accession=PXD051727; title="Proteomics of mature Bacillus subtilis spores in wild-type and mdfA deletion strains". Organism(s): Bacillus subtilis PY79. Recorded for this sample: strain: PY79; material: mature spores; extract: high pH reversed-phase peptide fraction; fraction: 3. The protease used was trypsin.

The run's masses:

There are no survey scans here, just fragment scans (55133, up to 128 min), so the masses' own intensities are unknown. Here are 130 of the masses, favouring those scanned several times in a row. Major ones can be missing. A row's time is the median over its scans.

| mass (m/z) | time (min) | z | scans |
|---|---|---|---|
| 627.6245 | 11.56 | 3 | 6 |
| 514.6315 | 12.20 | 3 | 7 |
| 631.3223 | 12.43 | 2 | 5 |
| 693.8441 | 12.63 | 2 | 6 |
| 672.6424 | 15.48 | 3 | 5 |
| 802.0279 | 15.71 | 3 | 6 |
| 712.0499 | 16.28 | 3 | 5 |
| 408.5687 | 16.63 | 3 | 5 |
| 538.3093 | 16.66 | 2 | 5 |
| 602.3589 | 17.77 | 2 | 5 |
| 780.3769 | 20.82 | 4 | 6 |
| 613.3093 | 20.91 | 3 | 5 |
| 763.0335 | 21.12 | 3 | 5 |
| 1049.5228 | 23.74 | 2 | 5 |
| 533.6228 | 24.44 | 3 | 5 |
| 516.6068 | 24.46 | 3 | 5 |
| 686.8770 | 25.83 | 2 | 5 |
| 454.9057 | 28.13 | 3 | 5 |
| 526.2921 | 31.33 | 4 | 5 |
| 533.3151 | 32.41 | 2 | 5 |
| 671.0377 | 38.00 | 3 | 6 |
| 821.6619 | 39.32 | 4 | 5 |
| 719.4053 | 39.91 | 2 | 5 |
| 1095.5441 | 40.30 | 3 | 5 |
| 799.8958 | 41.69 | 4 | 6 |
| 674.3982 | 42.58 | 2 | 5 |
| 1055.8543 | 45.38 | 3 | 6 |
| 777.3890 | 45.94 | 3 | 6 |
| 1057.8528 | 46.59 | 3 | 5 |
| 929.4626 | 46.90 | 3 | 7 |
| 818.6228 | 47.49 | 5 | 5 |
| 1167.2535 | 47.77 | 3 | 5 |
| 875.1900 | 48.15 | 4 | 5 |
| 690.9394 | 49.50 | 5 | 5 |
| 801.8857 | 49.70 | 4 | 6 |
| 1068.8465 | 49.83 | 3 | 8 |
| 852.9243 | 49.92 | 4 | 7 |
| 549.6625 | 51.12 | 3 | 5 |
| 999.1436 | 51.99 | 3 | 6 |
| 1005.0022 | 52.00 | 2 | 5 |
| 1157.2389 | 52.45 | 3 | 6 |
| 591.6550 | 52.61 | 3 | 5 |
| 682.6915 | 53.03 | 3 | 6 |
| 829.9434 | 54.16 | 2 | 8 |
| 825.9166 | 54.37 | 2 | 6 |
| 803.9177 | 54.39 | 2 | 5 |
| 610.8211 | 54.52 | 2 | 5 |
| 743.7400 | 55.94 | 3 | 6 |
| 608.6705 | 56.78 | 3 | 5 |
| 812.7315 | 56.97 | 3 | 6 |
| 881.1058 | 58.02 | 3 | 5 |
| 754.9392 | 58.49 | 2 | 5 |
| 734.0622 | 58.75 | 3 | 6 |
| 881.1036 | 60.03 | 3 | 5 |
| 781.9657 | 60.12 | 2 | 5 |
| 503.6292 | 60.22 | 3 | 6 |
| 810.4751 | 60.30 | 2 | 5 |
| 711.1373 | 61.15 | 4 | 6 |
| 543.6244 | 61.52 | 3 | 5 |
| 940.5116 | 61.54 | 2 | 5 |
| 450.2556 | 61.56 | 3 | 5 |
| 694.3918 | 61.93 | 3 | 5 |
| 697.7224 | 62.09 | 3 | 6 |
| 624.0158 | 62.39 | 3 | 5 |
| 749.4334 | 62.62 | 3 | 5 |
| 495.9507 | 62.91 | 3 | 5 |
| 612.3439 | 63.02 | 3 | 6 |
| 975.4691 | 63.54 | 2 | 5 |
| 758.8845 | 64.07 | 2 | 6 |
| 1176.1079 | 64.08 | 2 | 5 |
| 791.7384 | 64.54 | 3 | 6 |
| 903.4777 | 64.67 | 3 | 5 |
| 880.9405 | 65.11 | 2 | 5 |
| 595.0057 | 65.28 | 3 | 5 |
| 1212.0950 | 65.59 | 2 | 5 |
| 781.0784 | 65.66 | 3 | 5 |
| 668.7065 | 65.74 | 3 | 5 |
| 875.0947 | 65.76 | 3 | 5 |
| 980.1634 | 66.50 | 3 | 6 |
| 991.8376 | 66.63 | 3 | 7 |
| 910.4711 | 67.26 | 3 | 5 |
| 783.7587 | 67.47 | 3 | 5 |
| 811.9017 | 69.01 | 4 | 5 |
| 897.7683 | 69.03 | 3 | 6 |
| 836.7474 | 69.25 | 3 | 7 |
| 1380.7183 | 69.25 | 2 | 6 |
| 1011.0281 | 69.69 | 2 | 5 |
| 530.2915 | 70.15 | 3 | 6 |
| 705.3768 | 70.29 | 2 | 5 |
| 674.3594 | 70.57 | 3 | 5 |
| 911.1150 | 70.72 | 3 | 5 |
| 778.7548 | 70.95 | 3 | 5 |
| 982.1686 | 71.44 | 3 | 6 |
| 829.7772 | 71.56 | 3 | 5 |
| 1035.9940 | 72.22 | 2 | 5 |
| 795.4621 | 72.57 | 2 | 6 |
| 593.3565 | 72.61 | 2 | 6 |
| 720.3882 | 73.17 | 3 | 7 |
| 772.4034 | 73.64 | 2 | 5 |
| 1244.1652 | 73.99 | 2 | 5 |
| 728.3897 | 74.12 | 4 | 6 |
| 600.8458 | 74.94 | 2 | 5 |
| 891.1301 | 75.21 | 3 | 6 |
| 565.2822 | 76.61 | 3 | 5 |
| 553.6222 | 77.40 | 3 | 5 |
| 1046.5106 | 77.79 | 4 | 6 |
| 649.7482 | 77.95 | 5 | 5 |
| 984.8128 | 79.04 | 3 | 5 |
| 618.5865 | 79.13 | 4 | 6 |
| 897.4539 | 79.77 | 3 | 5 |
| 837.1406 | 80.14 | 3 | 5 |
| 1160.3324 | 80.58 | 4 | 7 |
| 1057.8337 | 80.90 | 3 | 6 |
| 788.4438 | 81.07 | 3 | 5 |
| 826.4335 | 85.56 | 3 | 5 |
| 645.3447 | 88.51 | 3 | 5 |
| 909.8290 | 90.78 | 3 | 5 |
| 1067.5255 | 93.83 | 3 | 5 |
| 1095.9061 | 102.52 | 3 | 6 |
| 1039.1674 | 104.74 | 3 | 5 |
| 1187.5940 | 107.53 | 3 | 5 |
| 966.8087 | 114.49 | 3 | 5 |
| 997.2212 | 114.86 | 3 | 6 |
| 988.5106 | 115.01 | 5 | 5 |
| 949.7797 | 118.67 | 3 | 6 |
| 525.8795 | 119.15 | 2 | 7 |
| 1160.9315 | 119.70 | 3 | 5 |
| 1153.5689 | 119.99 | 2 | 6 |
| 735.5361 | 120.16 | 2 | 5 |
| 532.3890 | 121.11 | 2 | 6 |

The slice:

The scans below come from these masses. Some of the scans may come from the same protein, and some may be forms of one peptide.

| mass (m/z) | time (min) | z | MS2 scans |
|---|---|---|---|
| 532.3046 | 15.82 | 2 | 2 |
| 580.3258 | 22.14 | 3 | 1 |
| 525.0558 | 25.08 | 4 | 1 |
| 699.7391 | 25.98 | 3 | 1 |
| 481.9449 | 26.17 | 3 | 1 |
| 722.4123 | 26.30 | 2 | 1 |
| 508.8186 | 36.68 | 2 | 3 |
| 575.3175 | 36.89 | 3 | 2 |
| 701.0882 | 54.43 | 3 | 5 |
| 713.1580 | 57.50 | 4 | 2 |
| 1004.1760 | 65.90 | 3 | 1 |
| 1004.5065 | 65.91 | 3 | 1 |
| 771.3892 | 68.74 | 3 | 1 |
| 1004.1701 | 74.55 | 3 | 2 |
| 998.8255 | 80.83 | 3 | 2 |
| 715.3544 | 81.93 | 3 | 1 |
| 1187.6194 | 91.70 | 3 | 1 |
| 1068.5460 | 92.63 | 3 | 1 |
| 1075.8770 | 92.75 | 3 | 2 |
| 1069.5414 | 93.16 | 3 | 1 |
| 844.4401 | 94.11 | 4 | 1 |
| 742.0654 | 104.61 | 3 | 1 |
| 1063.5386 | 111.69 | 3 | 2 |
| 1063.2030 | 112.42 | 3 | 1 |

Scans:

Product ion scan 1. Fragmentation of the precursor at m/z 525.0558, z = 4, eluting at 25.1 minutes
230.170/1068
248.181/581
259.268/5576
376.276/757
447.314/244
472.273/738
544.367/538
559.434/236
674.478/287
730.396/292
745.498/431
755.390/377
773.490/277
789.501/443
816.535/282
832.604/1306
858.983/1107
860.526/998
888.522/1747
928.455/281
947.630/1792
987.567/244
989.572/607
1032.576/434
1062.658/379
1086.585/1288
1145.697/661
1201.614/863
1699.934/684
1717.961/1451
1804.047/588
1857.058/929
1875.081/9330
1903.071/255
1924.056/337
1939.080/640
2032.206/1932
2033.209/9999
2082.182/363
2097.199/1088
Candidate peptides:
#1 (tmt)-K(tmt)GEDM(ox)N(deam)DVK(tmt)K(tmt) (0.75)
Interpreted peaks:
- y1+, 376.276
- y3+, 832.604
- y4+, 947.630
- y5+, 1062.658
- b3+, 773.490
- b4+, 888.522
- y6-CH4SO+, 1145.697
- b6-CH4SO+, 1086.585
- b7-CH4SO+, 1201.614
- a1+, 559.434
- a3+, 745.498
- a4+, 860.526
- precursor+, 2097.199
- cleaved tag, 230.170

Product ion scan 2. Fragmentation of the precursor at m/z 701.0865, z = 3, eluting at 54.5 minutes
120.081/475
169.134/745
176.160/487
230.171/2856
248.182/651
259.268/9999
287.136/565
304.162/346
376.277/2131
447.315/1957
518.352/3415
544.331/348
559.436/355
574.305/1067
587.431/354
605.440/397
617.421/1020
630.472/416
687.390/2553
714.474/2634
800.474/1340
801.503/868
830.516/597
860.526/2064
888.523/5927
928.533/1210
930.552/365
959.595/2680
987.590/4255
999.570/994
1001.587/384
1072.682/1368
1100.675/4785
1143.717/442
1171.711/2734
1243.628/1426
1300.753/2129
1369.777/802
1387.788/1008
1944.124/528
Candidate peptides:
#1 (tmt)-K(tmt)DGEVLAESPVAAK(tmt) (0.99)
Interpreted peaks:
- y1+, 376.277
- y2+, 447.315
- y3+, 518.352
- y4+, 617.421
- y5+, 714.474
- y6+, 801.503
- y7+, 930.552
- y8+, 1001.587
- b1+, 587.431
- b4+, 888.523
- b5+, 987.590
- b6+, 1100.675
- b7+, 1171.711
- b8+, 1300.753
- b9+, 1387.788
- b9-H2O+, 1369.777
- a1+, 559.436
- a4+, 860.526
- a5+, 959.595
- a6+, 1072.682
- a7+, 1143.717
- cleaved tag, 230.171

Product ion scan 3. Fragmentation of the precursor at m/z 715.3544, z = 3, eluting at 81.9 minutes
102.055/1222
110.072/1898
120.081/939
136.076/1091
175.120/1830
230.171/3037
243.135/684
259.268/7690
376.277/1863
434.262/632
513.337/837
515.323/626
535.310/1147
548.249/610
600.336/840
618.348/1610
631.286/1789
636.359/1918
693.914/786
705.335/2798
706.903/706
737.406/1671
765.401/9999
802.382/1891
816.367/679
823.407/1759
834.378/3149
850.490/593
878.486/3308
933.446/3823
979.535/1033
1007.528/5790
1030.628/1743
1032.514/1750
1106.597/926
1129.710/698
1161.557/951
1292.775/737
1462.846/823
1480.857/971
Candidate peptides:
#1 (tmt)-LSDYDFEPFDGDHK(tmt) isolated at M+1 (0.50)
Interpreted peaks:
- y1+, 376.277
- y2+, 513.337
- b5+, 823.407
- imm(E), 102.055
- imm(H), 110.072
- imm(F), 120.081
- imm(Y), 136.076
- cleaved tag, 230.171

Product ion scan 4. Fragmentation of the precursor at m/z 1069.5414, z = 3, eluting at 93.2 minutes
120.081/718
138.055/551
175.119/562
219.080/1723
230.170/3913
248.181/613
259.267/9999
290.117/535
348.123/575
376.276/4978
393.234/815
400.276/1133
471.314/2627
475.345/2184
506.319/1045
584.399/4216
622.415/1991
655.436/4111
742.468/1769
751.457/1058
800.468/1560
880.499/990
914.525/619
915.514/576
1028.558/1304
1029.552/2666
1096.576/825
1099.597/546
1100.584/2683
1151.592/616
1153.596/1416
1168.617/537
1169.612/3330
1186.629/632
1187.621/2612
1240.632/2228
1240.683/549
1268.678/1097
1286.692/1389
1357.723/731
Candidate peptides:
#1 (tmt)-GIAIASGN(deam)DASVAM(ox)AEFISGSEEEFVK(tmt) isolated at M+2 (0.90)
Interpreted peaks:
- y1+, 376.276
- y2+, 475.345
- y3+, 622.415
- y4+, 751.457
- y5+, 880.499
- y7+, 1096.576
- y8+, 1153.596
- y9+, 1240.632
- b2+, 400.276
- b3+, 471.314
- b4+, 584.399
- b5+, 655.436
- b6+, 742.468
- b8+, 914.525
- b9+, 1029.552
- b10+, 1100.584
- b11+, 1187.621
- b12+, 1286.692
- b13+, 1357.723
- b11-H2O+, 1169.612
- b12-H2O+, 1268.678
- int. AM(ox), 219.080
- int. AM(ox)A, 290.117
- int. M(ox)AE, 348.123
- imm(F), 120.081
- cleaved tag, 230.170

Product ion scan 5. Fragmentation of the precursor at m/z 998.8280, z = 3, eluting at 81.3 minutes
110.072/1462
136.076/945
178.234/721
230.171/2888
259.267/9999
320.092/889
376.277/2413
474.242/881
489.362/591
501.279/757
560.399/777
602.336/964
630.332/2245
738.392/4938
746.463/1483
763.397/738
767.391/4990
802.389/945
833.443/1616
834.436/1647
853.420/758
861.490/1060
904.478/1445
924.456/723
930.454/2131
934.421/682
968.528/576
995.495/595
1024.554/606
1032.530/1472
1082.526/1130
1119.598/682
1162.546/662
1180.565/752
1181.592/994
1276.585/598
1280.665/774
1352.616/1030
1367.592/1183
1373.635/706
Candidate peptides:
#1 (tmt)-EDGVHYYC(cam)NISSPFAYDGEAIK(tmt) isolated at M+1 (0.90)
Interpreted peaks:
- y1+, 376.277
- y2+, 489.362
- y3+, 560.399
- y5+, 746.463
- y6+, 861.490
- y7+, 1024.554
- b2+, 474.242
- b4+, 630.332
- b5+, 767.391
- b6+, 930.454
- b9+, 1367.592
- a4+, 602.336
- imm(H), 110.072
- imm(Y), 136.076
- cleaved tag, 230.171

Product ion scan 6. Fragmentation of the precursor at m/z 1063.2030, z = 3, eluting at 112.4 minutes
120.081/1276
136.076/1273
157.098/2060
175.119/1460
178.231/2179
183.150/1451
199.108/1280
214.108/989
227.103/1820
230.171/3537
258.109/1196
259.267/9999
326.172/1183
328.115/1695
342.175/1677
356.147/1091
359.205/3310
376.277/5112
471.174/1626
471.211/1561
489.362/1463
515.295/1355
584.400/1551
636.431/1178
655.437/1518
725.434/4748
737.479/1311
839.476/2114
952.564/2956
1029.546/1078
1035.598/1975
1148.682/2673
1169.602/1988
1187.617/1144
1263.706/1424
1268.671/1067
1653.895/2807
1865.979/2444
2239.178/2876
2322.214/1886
Candidate peptides:
#1 (tmt)-GIAIASGNDASVAMAEFISGSEEEFVK(tmt) (0.60)
Interpreted peaks:
- y1+, 376.277
- b4+, 584.400
- b5+, 655.437
- b11-NH3+, 1169.602
- b12-NH3+, 1268.671
- imm(F), 120.081
- cleaved tag, 230.171

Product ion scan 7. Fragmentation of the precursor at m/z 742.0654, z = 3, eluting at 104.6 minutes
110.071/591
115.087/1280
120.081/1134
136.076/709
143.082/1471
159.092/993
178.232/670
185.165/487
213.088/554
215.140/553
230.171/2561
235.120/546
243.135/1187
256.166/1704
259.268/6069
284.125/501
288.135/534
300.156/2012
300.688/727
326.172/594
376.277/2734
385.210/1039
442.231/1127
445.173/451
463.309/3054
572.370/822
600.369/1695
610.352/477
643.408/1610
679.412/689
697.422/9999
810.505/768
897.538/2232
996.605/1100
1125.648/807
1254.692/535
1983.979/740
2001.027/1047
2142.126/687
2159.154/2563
Candidate peptides: none found

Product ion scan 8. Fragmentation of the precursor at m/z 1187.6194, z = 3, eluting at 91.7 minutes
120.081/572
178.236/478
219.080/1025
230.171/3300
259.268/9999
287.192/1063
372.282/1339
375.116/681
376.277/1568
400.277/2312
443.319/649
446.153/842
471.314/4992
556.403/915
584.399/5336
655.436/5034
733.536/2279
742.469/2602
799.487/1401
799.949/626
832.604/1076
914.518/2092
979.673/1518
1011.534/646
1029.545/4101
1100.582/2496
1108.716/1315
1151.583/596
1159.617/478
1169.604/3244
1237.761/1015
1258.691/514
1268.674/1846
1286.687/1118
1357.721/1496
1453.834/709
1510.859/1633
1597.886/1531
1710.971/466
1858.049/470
Candidate peptides:
#1 (tmt)-GIAIASGNDASVAM(ox)AEFISGSEEEFVK(tmt)K(tmt) (0.90)
Interpreted peaks:
- y1+, 376.277
- y2+, 733.536
- y3+, 832.604
- y4+, 979.673
- y5+, 1108.716
- y6+, 1237.761
- y8+, 1453.834
- y9+, 1510.859
- y10+, 1597.886
- y11+, 1710.971
- y12+, 1858.049
- b1+, 287.192
- b2+, 400.277
- b3+, 471.314
- b4+, 584.399
- b5+, 655.436
- b6+, 742.469
- b7+, 799.487
- b9-NH3+, 1011.534
- b11-NH3+, 1169.604
- b12-NH3+, 1268.674
- a2+, 372.282
- a3+, 443.319
- a4+, 556.403
- int. AM(ox), 219.080
- imm(F), 120.081
- cleaved tag, 230.171

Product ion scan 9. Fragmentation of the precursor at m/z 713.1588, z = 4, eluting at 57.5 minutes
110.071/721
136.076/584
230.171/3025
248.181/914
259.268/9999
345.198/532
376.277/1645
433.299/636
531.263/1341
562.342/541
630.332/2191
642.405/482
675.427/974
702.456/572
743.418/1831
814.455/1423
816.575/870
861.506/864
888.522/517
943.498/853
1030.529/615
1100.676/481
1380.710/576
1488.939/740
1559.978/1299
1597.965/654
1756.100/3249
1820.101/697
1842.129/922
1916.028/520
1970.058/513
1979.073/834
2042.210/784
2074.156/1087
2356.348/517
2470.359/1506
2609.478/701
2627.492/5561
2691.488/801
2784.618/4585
Candidate peptides:
#1 (tmt)-DGEVLAESPVAAK(tmt)EDM(ox)K(tmt)K(tmt) (0.99)
Interpreted peaks:
- y1+, 376.277
- y10+, 1820.101
- b1+, 345.198
- b3+, 531.263
- b4+, 630.332
- b5+, 743.418
- b6+, 814.455
- b7+, 943.498
- b8+, 1030.529
- b15+, 1970.058
- y3-CH4SO+, 816.575
- y7-CH4SO+, 1488.939
- y8-CH4SO+, 1559.978
- y10-CH4SO+, 1756.100
- cleaved tag, 230.171

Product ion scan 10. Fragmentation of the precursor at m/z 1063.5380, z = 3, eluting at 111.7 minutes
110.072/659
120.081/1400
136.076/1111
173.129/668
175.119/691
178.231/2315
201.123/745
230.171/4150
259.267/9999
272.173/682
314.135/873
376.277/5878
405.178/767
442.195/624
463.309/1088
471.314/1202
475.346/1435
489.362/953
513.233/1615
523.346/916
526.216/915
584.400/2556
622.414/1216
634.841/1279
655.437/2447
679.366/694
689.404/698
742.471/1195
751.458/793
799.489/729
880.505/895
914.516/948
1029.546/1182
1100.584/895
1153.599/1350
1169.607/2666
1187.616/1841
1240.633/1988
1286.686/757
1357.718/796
Compared with scan 8, the neutral mass is about 372.24 Da lighter. Shared peaks include that scan's b3+, b4+, b5+, b6+, b7+ and y1+.
Candidate peptides:
#1 (tmt)-GIAIASGN(deam)DASVAMAEFISGSEEEFVK(tmt) (0.99)
Interpreted peaks:
- y1+, 376.277
- y2+, 475.346
- y3+, 622.414
- y4+, 751.458
- y5+, 880.505
- y8+, 1153.599
- y9+, 1240.633
- b3+, 471.314
- b4+, 584.400
- b5+, 655.437
- b6+, 742.471
- b7+, 799.489
- b8+, 914.516
- b9+, 1029.546
- b10+, 1100.584
- b11+, 1187.616
- b12+, 1286.686
- b13+, 1357.718
- b11-H2O+, 1169.607
- int. IS-CO, 173.129
- int. IS, 201.123
- imm(F), 120.081
- cleaved tag, 230.171

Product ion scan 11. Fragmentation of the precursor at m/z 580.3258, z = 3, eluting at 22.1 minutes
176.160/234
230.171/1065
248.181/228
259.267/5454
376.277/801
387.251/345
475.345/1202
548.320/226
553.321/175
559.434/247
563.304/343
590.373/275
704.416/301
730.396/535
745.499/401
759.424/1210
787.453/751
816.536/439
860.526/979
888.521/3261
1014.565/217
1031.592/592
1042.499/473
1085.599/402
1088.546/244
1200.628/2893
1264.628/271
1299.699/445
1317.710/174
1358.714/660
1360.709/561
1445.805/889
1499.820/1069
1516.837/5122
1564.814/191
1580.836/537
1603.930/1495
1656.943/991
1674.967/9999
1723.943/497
Candidate peptides:
#1 (tmt)-K(tmt)GEDM(ox)NDVK(tmt) (0.99)
Interpreted peaks:
- y1+, 376.277
- y2+, 475.345
- y3+, 590.373
- y4+, 704.416
- b3++, 387.251
- b4+, 888.521
- b7+, 1264.628
- y5-CH4SO+, 787.453
- y8-CH4SO+, 1088.546
- b6-CH4SO+, 1085.599
- b7-CH4SO+, 1200.628
- b8-CH4SO+, 1299.699
- a1+, 559.434
- a3+, 745.499
- a4+, 860.526
- cleaved tag, 230.171

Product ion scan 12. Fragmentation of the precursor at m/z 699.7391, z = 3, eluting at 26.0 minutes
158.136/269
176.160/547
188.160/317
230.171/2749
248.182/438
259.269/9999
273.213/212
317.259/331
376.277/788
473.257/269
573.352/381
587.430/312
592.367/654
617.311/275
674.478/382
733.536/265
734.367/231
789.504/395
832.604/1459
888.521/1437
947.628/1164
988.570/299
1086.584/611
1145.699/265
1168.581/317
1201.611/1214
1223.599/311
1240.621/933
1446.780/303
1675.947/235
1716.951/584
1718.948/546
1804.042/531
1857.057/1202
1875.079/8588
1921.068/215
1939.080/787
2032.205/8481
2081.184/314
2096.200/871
Candidate peptides:
#1 (tmt)-K(tmt)GEDM(ox)N(deam)DVK(tmt)K(tmt) (0.80)
#2 (tmt)-K(tmt)GEDM(ox)NDVK(tmt)K(tmt) isolated at M+1 (0.05)
Either deamidation, or the instrument picked a heavier isotope.
Interpreted peaks (top candidate):
- y1+, 376.277
- y2+, 733.536
- y3+, 832.604
- y4+, 947.628
- b1+, 587.430
- b4+, 888.521
- y6-CH4SO+, 1145.699
- y9-CH4SO+, 1446.780
- b6-CH4SO+, 1086.584
- b7-CH4SO+, 1201.611
- cleaved tag, 230.171

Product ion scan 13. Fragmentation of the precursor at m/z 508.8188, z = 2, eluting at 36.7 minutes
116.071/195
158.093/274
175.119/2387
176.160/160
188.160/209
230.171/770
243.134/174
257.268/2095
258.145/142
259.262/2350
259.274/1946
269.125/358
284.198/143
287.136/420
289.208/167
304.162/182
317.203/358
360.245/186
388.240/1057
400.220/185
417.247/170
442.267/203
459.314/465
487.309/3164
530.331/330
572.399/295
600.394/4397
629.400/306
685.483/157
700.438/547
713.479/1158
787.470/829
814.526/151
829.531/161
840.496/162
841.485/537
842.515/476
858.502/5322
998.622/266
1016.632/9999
Candidate peptides:
#1 (tmt)-SAVLIER (0.99)
Interpreted peaks:
- y1+, 175.119
- y2+, 304.162
- y3+, 417.247
- y4+, 530.331
- y5+, 629.400
- y6+, 700.438
- b1+, 317.203
- b2+, 388.240
- b3+, 487.309
- b4+, 600.394
- b5+, 713.479
- b6+, 842.515
- y1-NH3+, 158.093
- y2-NH3+, 287.136
- y3-NH3+, 400.220
- a1+, 289.208
- a2+, 360.245
- a3+, 459.314
- a4+, 572.399
- a5+, 685.483
- a6+, 814.526
- precursor+, 1016.632
- int. AVL, 284.198
- cleaved tag, 230.171

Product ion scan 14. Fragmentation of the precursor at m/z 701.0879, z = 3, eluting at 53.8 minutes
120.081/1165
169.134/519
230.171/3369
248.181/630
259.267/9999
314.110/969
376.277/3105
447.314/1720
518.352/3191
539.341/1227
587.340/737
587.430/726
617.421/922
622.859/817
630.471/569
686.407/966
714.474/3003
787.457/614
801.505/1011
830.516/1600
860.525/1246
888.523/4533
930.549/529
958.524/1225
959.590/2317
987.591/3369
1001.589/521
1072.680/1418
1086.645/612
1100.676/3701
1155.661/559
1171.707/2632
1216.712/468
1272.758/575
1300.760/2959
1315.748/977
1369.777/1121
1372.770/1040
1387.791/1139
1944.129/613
Same precursor as scan 2. Shared peaks include scan 2's y1+, y2+, y3+, y4+, y5+, y6+, y7+ and y8+.
Candidate peptides:
#1 (tmt)-K(tmt)DGEVLAESPVAAK(tmt) (0.99)
Interpreted peaks:
- y1+, 376.277
- y2+, 447.314
- y3+, 518.352
- y4+, 617.421
- y5+, 714.474
- y6+, 801.505
- y7+, 930.549
- y8+, 1001.589
- b1+, 587.430
- b4+, 888.523
- b5+, 987.591
- b6+, 1100.676
- b7+, 1171.707
- b8+, 1300.760
- b9+, 1387.791
- b9-H2O+, 1369.777
- a4+, 860.525
- a5+, 959.590
- a6+, 1072.680
- a8+, 1272.758
- cleaved tag, 230.171

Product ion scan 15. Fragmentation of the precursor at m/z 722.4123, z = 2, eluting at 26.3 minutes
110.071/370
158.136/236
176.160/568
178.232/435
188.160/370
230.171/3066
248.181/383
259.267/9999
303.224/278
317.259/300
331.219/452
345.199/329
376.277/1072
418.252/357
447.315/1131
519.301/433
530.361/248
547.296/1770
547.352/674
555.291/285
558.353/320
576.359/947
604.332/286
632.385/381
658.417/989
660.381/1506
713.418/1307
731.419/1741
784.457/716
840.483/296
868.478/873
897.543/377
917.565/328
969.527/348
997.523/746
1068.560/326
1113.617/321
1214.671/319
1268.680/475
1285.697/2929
Candidate peptides:
#1 (tmt)-TSELAHEAK(tmt) (0.99)
Interpreted peaks:
- y1+, 376.277
- y2+, 447.315
- y3+, 576.359
- y4+, 713.418
- y5+, 784.457
- y6+, 897.543
- y8+, 1113.617
- b1+, 331.219
- b2+, 418.252
- b3+, 547.296
- b4+, 660.381
- b5+, 731.419
- b6+, 868.478
- b7+, 997.523
- b8+, 1068.560
- y3-H2O+, 558.353
- a1+, 303.224
- a3+, 519.301
- a4+, 632.385
- a6+, 840.483
- a7+, 969.527
- imm(H), 110.071
- cleaved tag, 230.171

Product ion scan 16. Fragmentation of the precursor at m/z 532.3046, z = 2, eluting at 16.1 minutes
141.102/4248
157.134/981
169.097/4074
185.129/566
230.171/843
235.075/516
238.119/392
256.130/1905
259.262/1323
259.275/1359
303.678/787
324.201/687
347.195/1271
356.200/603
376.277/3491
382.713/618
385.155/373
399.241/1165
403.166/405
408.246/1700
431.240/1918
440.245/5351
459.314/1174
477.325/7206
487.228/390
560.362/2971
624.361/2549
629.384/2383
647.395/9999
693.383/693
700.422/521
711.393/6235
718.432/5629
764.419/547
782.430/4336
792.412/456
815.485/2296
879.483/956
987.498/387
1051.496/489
Candidate peptides:
#1 LAPASM(ox)TK(tmt) (0.99)
Interpreted peaks:
- y1+, 376.277
- y2+, 477.325
- y3+, 624.361
- y4+, 711.393
- y4++, 356.200
- y5+, 782.430
- y6+, 879.483
- b2+, 185.129
- y2-H2O+, 459.314
- y3-CH4SO+, 560.362
- y4-CH4SO+, 647.395
- y4-H2O+, 693.383
- y4-CH4SO++, 324.201
- y4-H2O++, 347.195
- y5-CH4SO+, 718.432
- y5-H2O+, 764.419
- y5-H2O++, 382.713
- y6-CH4SO+, 815.485
- y6-H2O++, 431.240
- a2+, 157.134
- int. AP-CO, 141.102
- int. AP, 169.097
- int. SM(ox), 235.075
- int. PAS-H2O, 238.119
- int. PAS, 256.130
- int. PASM(ox), 403.166
- cleaved tag, 230.171

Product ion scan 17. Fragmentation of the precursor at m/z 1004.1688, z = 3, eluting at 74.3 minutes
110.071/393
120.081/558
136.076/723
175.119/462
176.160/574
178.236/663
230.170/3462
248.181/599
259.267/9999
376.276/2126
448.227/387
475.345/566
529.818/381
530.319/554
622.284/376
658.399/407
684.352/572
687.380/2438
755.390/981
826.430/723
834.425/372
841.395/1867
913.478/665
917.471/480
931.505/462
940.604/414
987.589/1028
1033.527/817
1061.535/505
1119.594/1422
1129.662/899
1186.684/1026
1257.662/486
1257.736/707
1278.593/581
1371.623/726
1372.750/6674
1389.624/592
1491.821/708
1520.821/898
Candidate peptides:
#1 (tmt)-TSEHAASM(ox)GGSQIFLEPGEEMTVK(tmt) (0.90)
Interpreted peaks:
- y1+, 376.276
- y2+, 475.345
- y8+, 1119.594
- b4+, 684.352
- b5+, 755.390
- b6+, 826.430
- b12+, 1389.624
- b7-H2O++, 448.227
- b11-H2O++, 622.284
- b12-H2O+, 1371.623
- imm(H), 110.071
- imm(F), 120.081
- cleaved tag, 230.170

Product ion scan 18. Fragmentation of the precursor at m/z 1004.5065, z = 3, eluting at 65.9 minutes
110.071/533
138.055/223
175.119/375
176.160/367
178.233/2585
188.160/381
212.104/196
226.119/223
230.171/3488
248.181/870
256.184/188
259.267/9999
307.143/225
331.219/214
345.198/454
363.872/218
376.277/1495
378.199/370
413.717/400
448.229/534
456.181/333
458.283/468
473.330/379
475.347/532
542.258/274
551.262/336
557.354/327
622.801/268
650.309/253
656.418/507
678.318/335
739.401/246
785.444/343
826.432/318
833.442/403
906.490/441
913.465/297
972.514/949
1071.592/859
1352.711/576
Candidate peptides:
#1 (tmt)-TSEHAASMGGSQIFLEPGEEM(ox)TVK(tmt) isolated at M+1 (0.75)
#2 (tmt)-TSEHAASM(ox)GGSQIFLEPGEEMTVK(tmt) isolated at M+1 (0.10)
Too few site-determining ions to place the modification firmly.
Interpreted peaks (top candidate):
- y1+, 376.277
- y2+, 475.347
- b1+, 331.219
- b5++, 378.199
- b6+, 826.432
- b6++, 413.717
- b7+, 913.465
- b9++, 551.262
- y8-CH4SO+, 1071.592
- b7-H2O++, 448.229
- b9-H2O++, 542.258
- b12-H2O++, 678.318
- imm(H), 110.071
- cleaved tag, 230.171

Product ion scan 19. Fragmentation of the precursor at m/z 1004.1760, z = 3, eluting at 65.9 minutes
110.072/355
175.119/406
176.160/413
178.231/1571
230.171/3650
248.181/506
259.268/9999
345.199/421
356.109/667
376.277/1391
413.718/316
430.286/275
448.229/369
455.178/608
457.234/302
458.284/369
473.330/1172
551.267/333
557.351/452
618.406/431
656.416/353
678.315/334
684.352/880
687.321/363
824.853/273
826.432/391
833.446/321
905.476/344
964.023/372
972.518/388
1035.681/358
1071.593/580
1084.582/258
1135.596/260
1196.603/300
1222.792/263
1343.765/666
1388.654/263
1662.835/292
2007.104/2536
Same precursor as scan 17, but 8 min earlier. A modification may sit on another residue here, which would move the fragments between the two sites. The peaks in common include that scan's b4+, b6+ and y1+.
Candidate peptides:
#1 (tmt)-TSEHAASMGGSQIFLEPGEEM(ox)TVK(tmt) (0.90)
Interpreted peaks:
- y1+, 376.277
- y8+, 1135.596
- b4+, 684.352
- b6+, 826.432
- b6++, 413.718
- b7++, 457.234
- b9++, 551.267
- b12++, 687.321
- y8-CH4SO+, 1071.593
- b7-H2O++, 448.229
- b12-H2O++, 678.315
- imm(H), 110.072
- cleaved tag, 230.171

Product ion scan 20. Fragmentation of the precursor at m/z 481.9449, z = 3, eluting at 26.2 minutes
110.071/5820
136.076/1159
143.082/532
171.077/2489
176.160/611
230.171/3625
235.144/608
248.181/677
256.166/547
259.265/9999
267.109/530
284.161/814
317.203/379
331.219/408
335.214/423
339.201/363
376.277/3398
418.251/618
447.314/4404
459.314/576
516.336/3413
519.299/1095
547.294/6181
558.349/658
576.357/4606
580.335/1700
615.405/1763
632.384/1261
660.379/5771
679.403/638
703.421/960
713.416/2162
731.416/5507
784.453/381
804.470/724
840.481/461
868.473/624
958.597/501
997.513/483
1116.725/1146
Same neutral mass as scan 15, at another charge and at about the same time. Recurring here: scan 15's b5+, b6+, b7+, y1+, y2+, y3+, y4+ and y5+.
Candidate peptides:
#1 (tmt)-TSELAHEAK(tmt) (0.99)
Interpreted peaks:
- y1+, 376.277
- y2+, 447.314
- y3+, 576.357
- y4+, 713.416
- y5+, 784.453
- b1+, 331.219
- b2+, 418.251
- b3+, 547.294
- b4+, 660.379
- b5+, 731.416
- b6+, 868.473
- b7+, 997.513
- y3-H2O+, 558.349
- a3+, 519.299
- a4+, 632.384
- a5+, 703.421
- a6+, 840.481
- int. HE, 267.109
- imm(H), 110.071
- cleaved tag, 230.171

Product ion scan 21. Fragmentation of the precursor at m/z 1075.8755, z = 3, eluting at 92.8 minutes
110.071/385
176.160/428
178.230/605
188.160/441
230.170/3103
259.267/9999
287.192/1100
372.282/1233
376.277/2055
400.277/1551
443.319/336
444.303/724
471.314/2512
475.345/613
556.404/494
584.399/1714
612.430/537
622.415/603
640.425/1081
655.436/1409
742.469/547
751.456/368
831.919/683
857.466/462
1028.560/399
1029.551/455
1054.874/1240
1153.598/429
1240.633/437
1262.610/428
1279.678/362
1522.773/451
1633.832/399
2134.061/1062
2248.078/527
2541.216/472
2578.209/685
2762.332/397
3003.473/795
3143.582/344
Relative to scan 8, the neutral mass is about 335.23 Da lighter. Recurring here: that scan's b1+, b2+, b3+, b4+, b5+, b6+ and y1+.
Candidate peptides:
#1 (tmt)-GIAIASGNDASVAM(ox)AEFISGSEEEFVK(tmt), carrying a sodium ion in place of a proton (+21.982 Da) at an undetermined site (0.90)
Interpreted peaks:
- y1+, 376.277
- y2+, 475.345
- y3+, 622.415
- y4+, 751.456
- y9+, 1262.610
- y11+, 1522.773
- b1+, 287.192
- b2+, 400.277
- b3+, 471.314
- b4+, 584.399
- b5+, 655.436
- b6+, 742.469
- b9+, 1028.560
- y18-CH4SO+, 2134.061
- y23-CH4SO+, 2578.209
- y25-CH4SO+, 2762.332
- a2+, 372.282
- a3+, 443.319
- a4+, 556.404
- cleaved tag, 230.170

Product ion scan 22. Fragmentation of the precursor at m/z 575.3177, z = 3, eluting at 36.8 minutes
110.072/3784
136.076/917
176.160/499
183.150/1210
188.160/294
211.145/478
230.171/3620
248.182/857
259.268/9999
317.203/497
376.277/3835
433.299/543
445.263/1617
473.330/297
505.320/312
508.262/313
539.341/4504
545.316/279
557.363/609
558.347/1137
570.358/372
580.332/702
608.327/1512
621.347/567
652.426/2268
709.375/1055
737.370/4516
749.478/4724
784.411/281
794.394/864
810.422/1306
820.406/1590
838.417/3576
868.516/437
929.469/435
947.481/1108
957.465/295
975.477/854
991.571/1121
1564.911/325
Candidate peptides:
#1 (tmt)-SQYETHPLYK(tmt) (0.99)
Interpreted peaks:
- y1+, 376.277
- y2+, 539.341
- y3+, 652.426
- y4+, 749.478
- b1+, 317.203
- b2+, 445.263
- b3+, 608.327
- b4+, 737.370
- b5+, 838.417
- b6+, 975.477
- b5-H2O+, 820.406
- b6-H2O+, 957.465
- a3+, 580.332
- a4+, 709.375
- a5+, 810.422
- a6+, 947.481
- int. PL-CO, 183.150
- int. PL, 211.145
- imm(H), 110.072
- imm(Y), 136.076
- cleaved tag, 230.171

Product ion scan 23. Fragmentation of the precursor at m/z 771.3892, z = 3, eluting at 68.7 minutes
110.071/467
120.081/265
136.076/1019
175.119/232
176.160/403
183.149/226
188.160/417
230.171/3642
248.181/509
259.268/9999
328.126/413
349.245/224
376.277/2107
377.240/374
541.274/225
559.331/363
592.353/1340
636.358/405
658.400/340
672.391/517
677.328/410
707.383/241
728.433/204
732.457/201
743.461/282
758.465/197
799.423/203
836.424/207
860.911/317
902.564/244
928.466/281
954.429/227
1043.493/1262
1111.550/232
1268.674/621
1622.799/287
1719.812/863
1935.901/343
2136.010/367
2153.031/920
Candidate peptides:
#1 (tmt)-FTGTYEDYLREN(deam)TDK(tmt) isolated at M+1 (0.90)
Interpreted peaks:
- y1+, 376.277
- y3+, 592.353
- y4+, 707.383
- y5+, 836.424
- y8+, 1268.674
- b1+, 377.240
- b4+, 636.358
- b5+, 799.423
- b6+, 928.466
- b7+, 1043.493
- b12+, 1719.812
- b14+, 1935.901
- a1+, 349.245
- imm(F), 120.081
- imm(Y), 136.076
- cleaved tag, 230.171

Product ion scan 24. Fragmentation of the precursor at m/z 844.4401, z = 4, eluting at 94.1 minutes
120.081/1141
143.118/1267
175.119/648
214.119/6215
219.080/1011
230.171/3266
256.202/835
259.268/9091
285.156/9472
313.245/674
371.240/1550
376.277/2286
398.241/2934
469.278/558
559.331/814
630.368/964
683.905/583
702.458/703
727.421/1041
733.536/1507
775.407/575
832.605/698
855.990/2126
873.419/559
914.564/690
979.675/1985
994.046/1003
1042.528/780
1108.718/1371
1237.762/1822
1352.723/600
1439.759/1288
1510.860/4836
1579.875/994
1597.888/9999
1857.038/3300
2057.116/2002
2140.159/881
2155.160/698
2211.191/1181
Against scan 8, this peptide measures about 186.11 Da lighter. Recurring here: that scan's y1+, y2+, y3+, y4+, y5+, y6+, y9+ and y10+.
Candidate peptides:
#1 (tmt)-AIASGNDASVAMAEFISGSEEEFVK(tmt)K(tmt) (0.90)
Interpreted peaks:
- y1+, 376.277
- y2+, 733.536
- y3+, 832.605
- y4+, 979.675
- y5+, 1108.718
- y6+, 1237.762
- y7++, 683.905
- y8++, 727.421
- y9+, 1510.860
- y10+, 1597.888
- y11++, 855.990
- y13++, 994.046
- y10-H2O+, 1579.875
- imm(F), 120.081
- cleaved tag, 230.171

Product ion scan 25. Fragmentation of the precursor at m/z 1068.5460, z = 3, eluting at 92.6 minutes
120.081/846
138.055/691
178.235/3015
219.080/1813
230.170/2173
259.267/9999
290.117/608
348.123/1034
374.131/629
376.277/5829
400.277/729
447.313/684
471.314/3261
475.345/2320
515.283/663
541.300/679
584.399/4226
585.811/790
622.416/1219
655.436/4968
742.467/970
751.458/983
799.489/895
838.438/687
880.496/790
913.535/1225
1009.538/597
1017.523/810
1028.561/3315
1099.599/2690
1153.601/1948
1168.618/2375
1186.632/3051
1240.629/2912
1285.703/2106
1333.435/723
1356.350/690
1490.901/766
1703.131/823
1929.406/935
Against scan 21, this peptide measures about 21.99 Da lighter. Recurring here: that scan's b4+, b5+, b6+, b9+, y1+, y2+, y3+ and y4+. Moved by the same mass: scan 21's y9+ to 1240.629.
Candidate peptides:
#1 (tmt)-GIAIASGNDASVAM(ox)AEFISGSEEEFVK(tmt) (0.99)
Interpreted peaks:
- y1+, 376.277
- y2+, 475.345
- y3+, 622.416
- y4+, 751.458
- y5+, 880.496
- y6+, 1009.538
- y8+, 1153.601
- y9+, 1240.629
- b2+, 400.277
- b3+, 471.314
- b4+, 584.399
- b5+, 655.436
- b6+, 742.467
- b7+, 799.489
- b8+, 913.535
- b9+, 1028.561
- b10+, 1099.599
- b11+, 1186.632
- b12+, 1285.703
- b11-H2O+, 1168.618
- int. AM(ox), 219.080
- int. AM(ox)A, 290.117
- int. M(ox)AE, 348.123
- int. SGND, 374.131
- imm(F), 120.081
- cleaved tag, 230.170

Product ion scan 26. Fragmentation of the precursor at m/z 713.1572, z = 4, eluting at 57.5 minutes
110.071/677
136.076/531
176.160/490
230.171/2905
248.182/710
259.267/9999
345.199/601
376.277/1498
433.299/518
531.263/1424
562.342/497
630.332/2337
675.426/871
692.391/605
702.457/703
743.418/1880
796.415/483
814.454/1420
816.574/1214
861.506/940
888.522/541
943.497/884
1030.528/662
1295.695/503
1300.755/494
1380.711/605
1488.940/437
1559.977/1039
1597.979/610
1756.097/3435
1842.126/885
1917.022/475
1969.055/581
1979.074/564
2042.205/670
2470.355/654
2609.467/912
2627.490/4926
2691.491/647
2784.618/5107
The same precursor as scan 9 and at about the same time. Recurring here: that scan's b1+, b3+, b4+, b5+, b6+, b7+, b8+ and y1+.
Candidate peptides:
#1 (tmt)-DGEVLAESPVAAK(tmt)EDM(ox)K(tmt)K(tmt) (0.90)
Interpreted peaks:
- y1+, 376.277
- b1+, 345.199
- b3+, 531.263
- b4+, 630.332
- b5+, 743.418
- b6+, 814.454
- b7+, 943.497
- b8+, 1030.528
- y3-CH4SO+, 816.574
- y7-CH4SO+, 1488.940
- y8-CH4SO+, 1559.977
- y10-CH4SO+, 1756.097
- cleaved tag, 230.171

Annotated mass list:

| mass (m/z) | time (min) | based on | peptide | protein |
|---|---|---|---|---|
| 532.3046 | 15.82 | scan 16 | LAPASM(ox)TK(tmt) | dacF |
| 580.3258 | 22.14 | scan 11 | (tmt)-K(tmt)GEDM(ox)NDVK(tmt) | dacF |
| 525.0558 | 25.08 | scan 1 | (tmt)-K(tmt)GEDM(ox)N(deam)DVK(tmt)K(tmt) (uncertain) | dacF, if the peptide is right |
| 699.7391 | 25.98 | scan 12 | (tmt)-K(tmt)GEDM(ox)N(deam)DVK(tmt)K(tmt) (uncertain) | dacF |
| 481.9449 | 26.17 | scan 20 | (tmt)-TSELAHEAK(tmt) | dacF |
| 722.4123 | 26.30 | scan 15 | (tmt)-TSELAHEAK(tmt) | dacF |
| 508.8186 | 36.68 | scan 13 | (tmt)-SAVLIER | dacF |
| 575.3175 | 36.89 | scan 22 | (tmt)-SQYETHPLYK(tmt) | dacF |
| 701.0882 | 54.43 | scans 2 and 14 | (tmt)-K(tmt)DGEVLAESPVAAK(tmt) | dacF |
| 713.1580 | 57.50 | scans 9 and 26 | (tmt)-DGEVLAESPVAAK(tmt)EDM(ox)K(tmt)K(tmt) | dacF |
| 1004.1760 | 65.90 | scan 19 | (tmt)-TSEHAASMGGSQIFLEPGEEM(ox)TVK(tmt) | dacF |
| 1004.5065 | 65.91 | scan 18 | (tmt)-TSEHAASMGGSQIFLEPGEEM(ox)TVK(tmt) isolated at M+1 (site uncertain) | dacF |
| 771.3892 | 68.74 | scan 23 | (tmt)-FTGTYEDYLREN(deam)TDK(tmt) isolated at M+1 | dacF |
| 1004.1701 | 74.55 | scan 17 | (tmt)-TSEHAASM(ox)GGSQIFLEPGEEMTVK(tmt) | dacF |
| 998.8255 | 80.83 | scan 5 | (tmt)-EDGVHYYC(cam)NISSPFAYDGEAIK(tmt) isolated at M+1 | ygaC |
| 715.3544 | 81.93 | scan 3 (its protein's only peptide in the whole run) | (tmt)-LSDYDFEPFDGDHK(tmt) isolated at M+1 (only a guess) | yjcH, if the peptide is right (rests on one peptide) |
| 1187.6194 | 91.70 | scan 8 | (tmt)-GIAIASGNDASVAM(ox)AEFISGSEEEFVK(tmt)K(tmt) | dacF |
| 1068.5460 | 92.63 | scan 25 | (tmt)-GIAIASGNDASVAM(ox)AEFISGSEEEFVK(tmt) | dacF |
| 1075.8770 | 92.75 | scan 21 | (tmt)-GIAIASGNDASVAM(ox)AEFISGSEEEFVK(tmt), carrying a sodium ion in place of a proton (+21.982 Da) at an undetermined site | dacF |
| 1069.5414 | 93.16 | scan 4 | (tmt)-GIAIASGN(deam)DASVAM(ox)AEFISGSEEEFVK(tmt) isolated at M+2 | dacF |
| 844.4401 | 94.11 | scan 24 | (tmt)-AIASGNDASVAMAEFISGSEEEFVK(tmt)K(tmt) | dacF |
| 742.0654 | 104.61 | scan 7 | no label | - |
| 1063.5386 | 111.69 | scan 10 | (tmt)-GIAIASGN(deam)DASVAMAEFISGSEEEFVK(tmt) | dacF |
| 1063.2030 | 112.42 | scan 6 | (tmt)-GIAIASGNDASVAMAEFISGSEEEFVK(tmt) (uncertain) | dacF, if the peptide is right |

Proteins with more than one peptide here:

- Scans 2, 4, 8, 9, 10, 11, 12, 13, 14, 15, 16, 17, 18, 19, 20, 21, 22, 23, 24, 25 and 26: 13 peptides of D-alanyl-D-alanine carboxypeptidase DacF (dacF, P38422). These scans cover residues 30-45, 60-67, 91-114, 119-146, 195-209, 278-287, 319-328 and 353-371 of its 389 residues. Scans 1 and 6 may belong here too.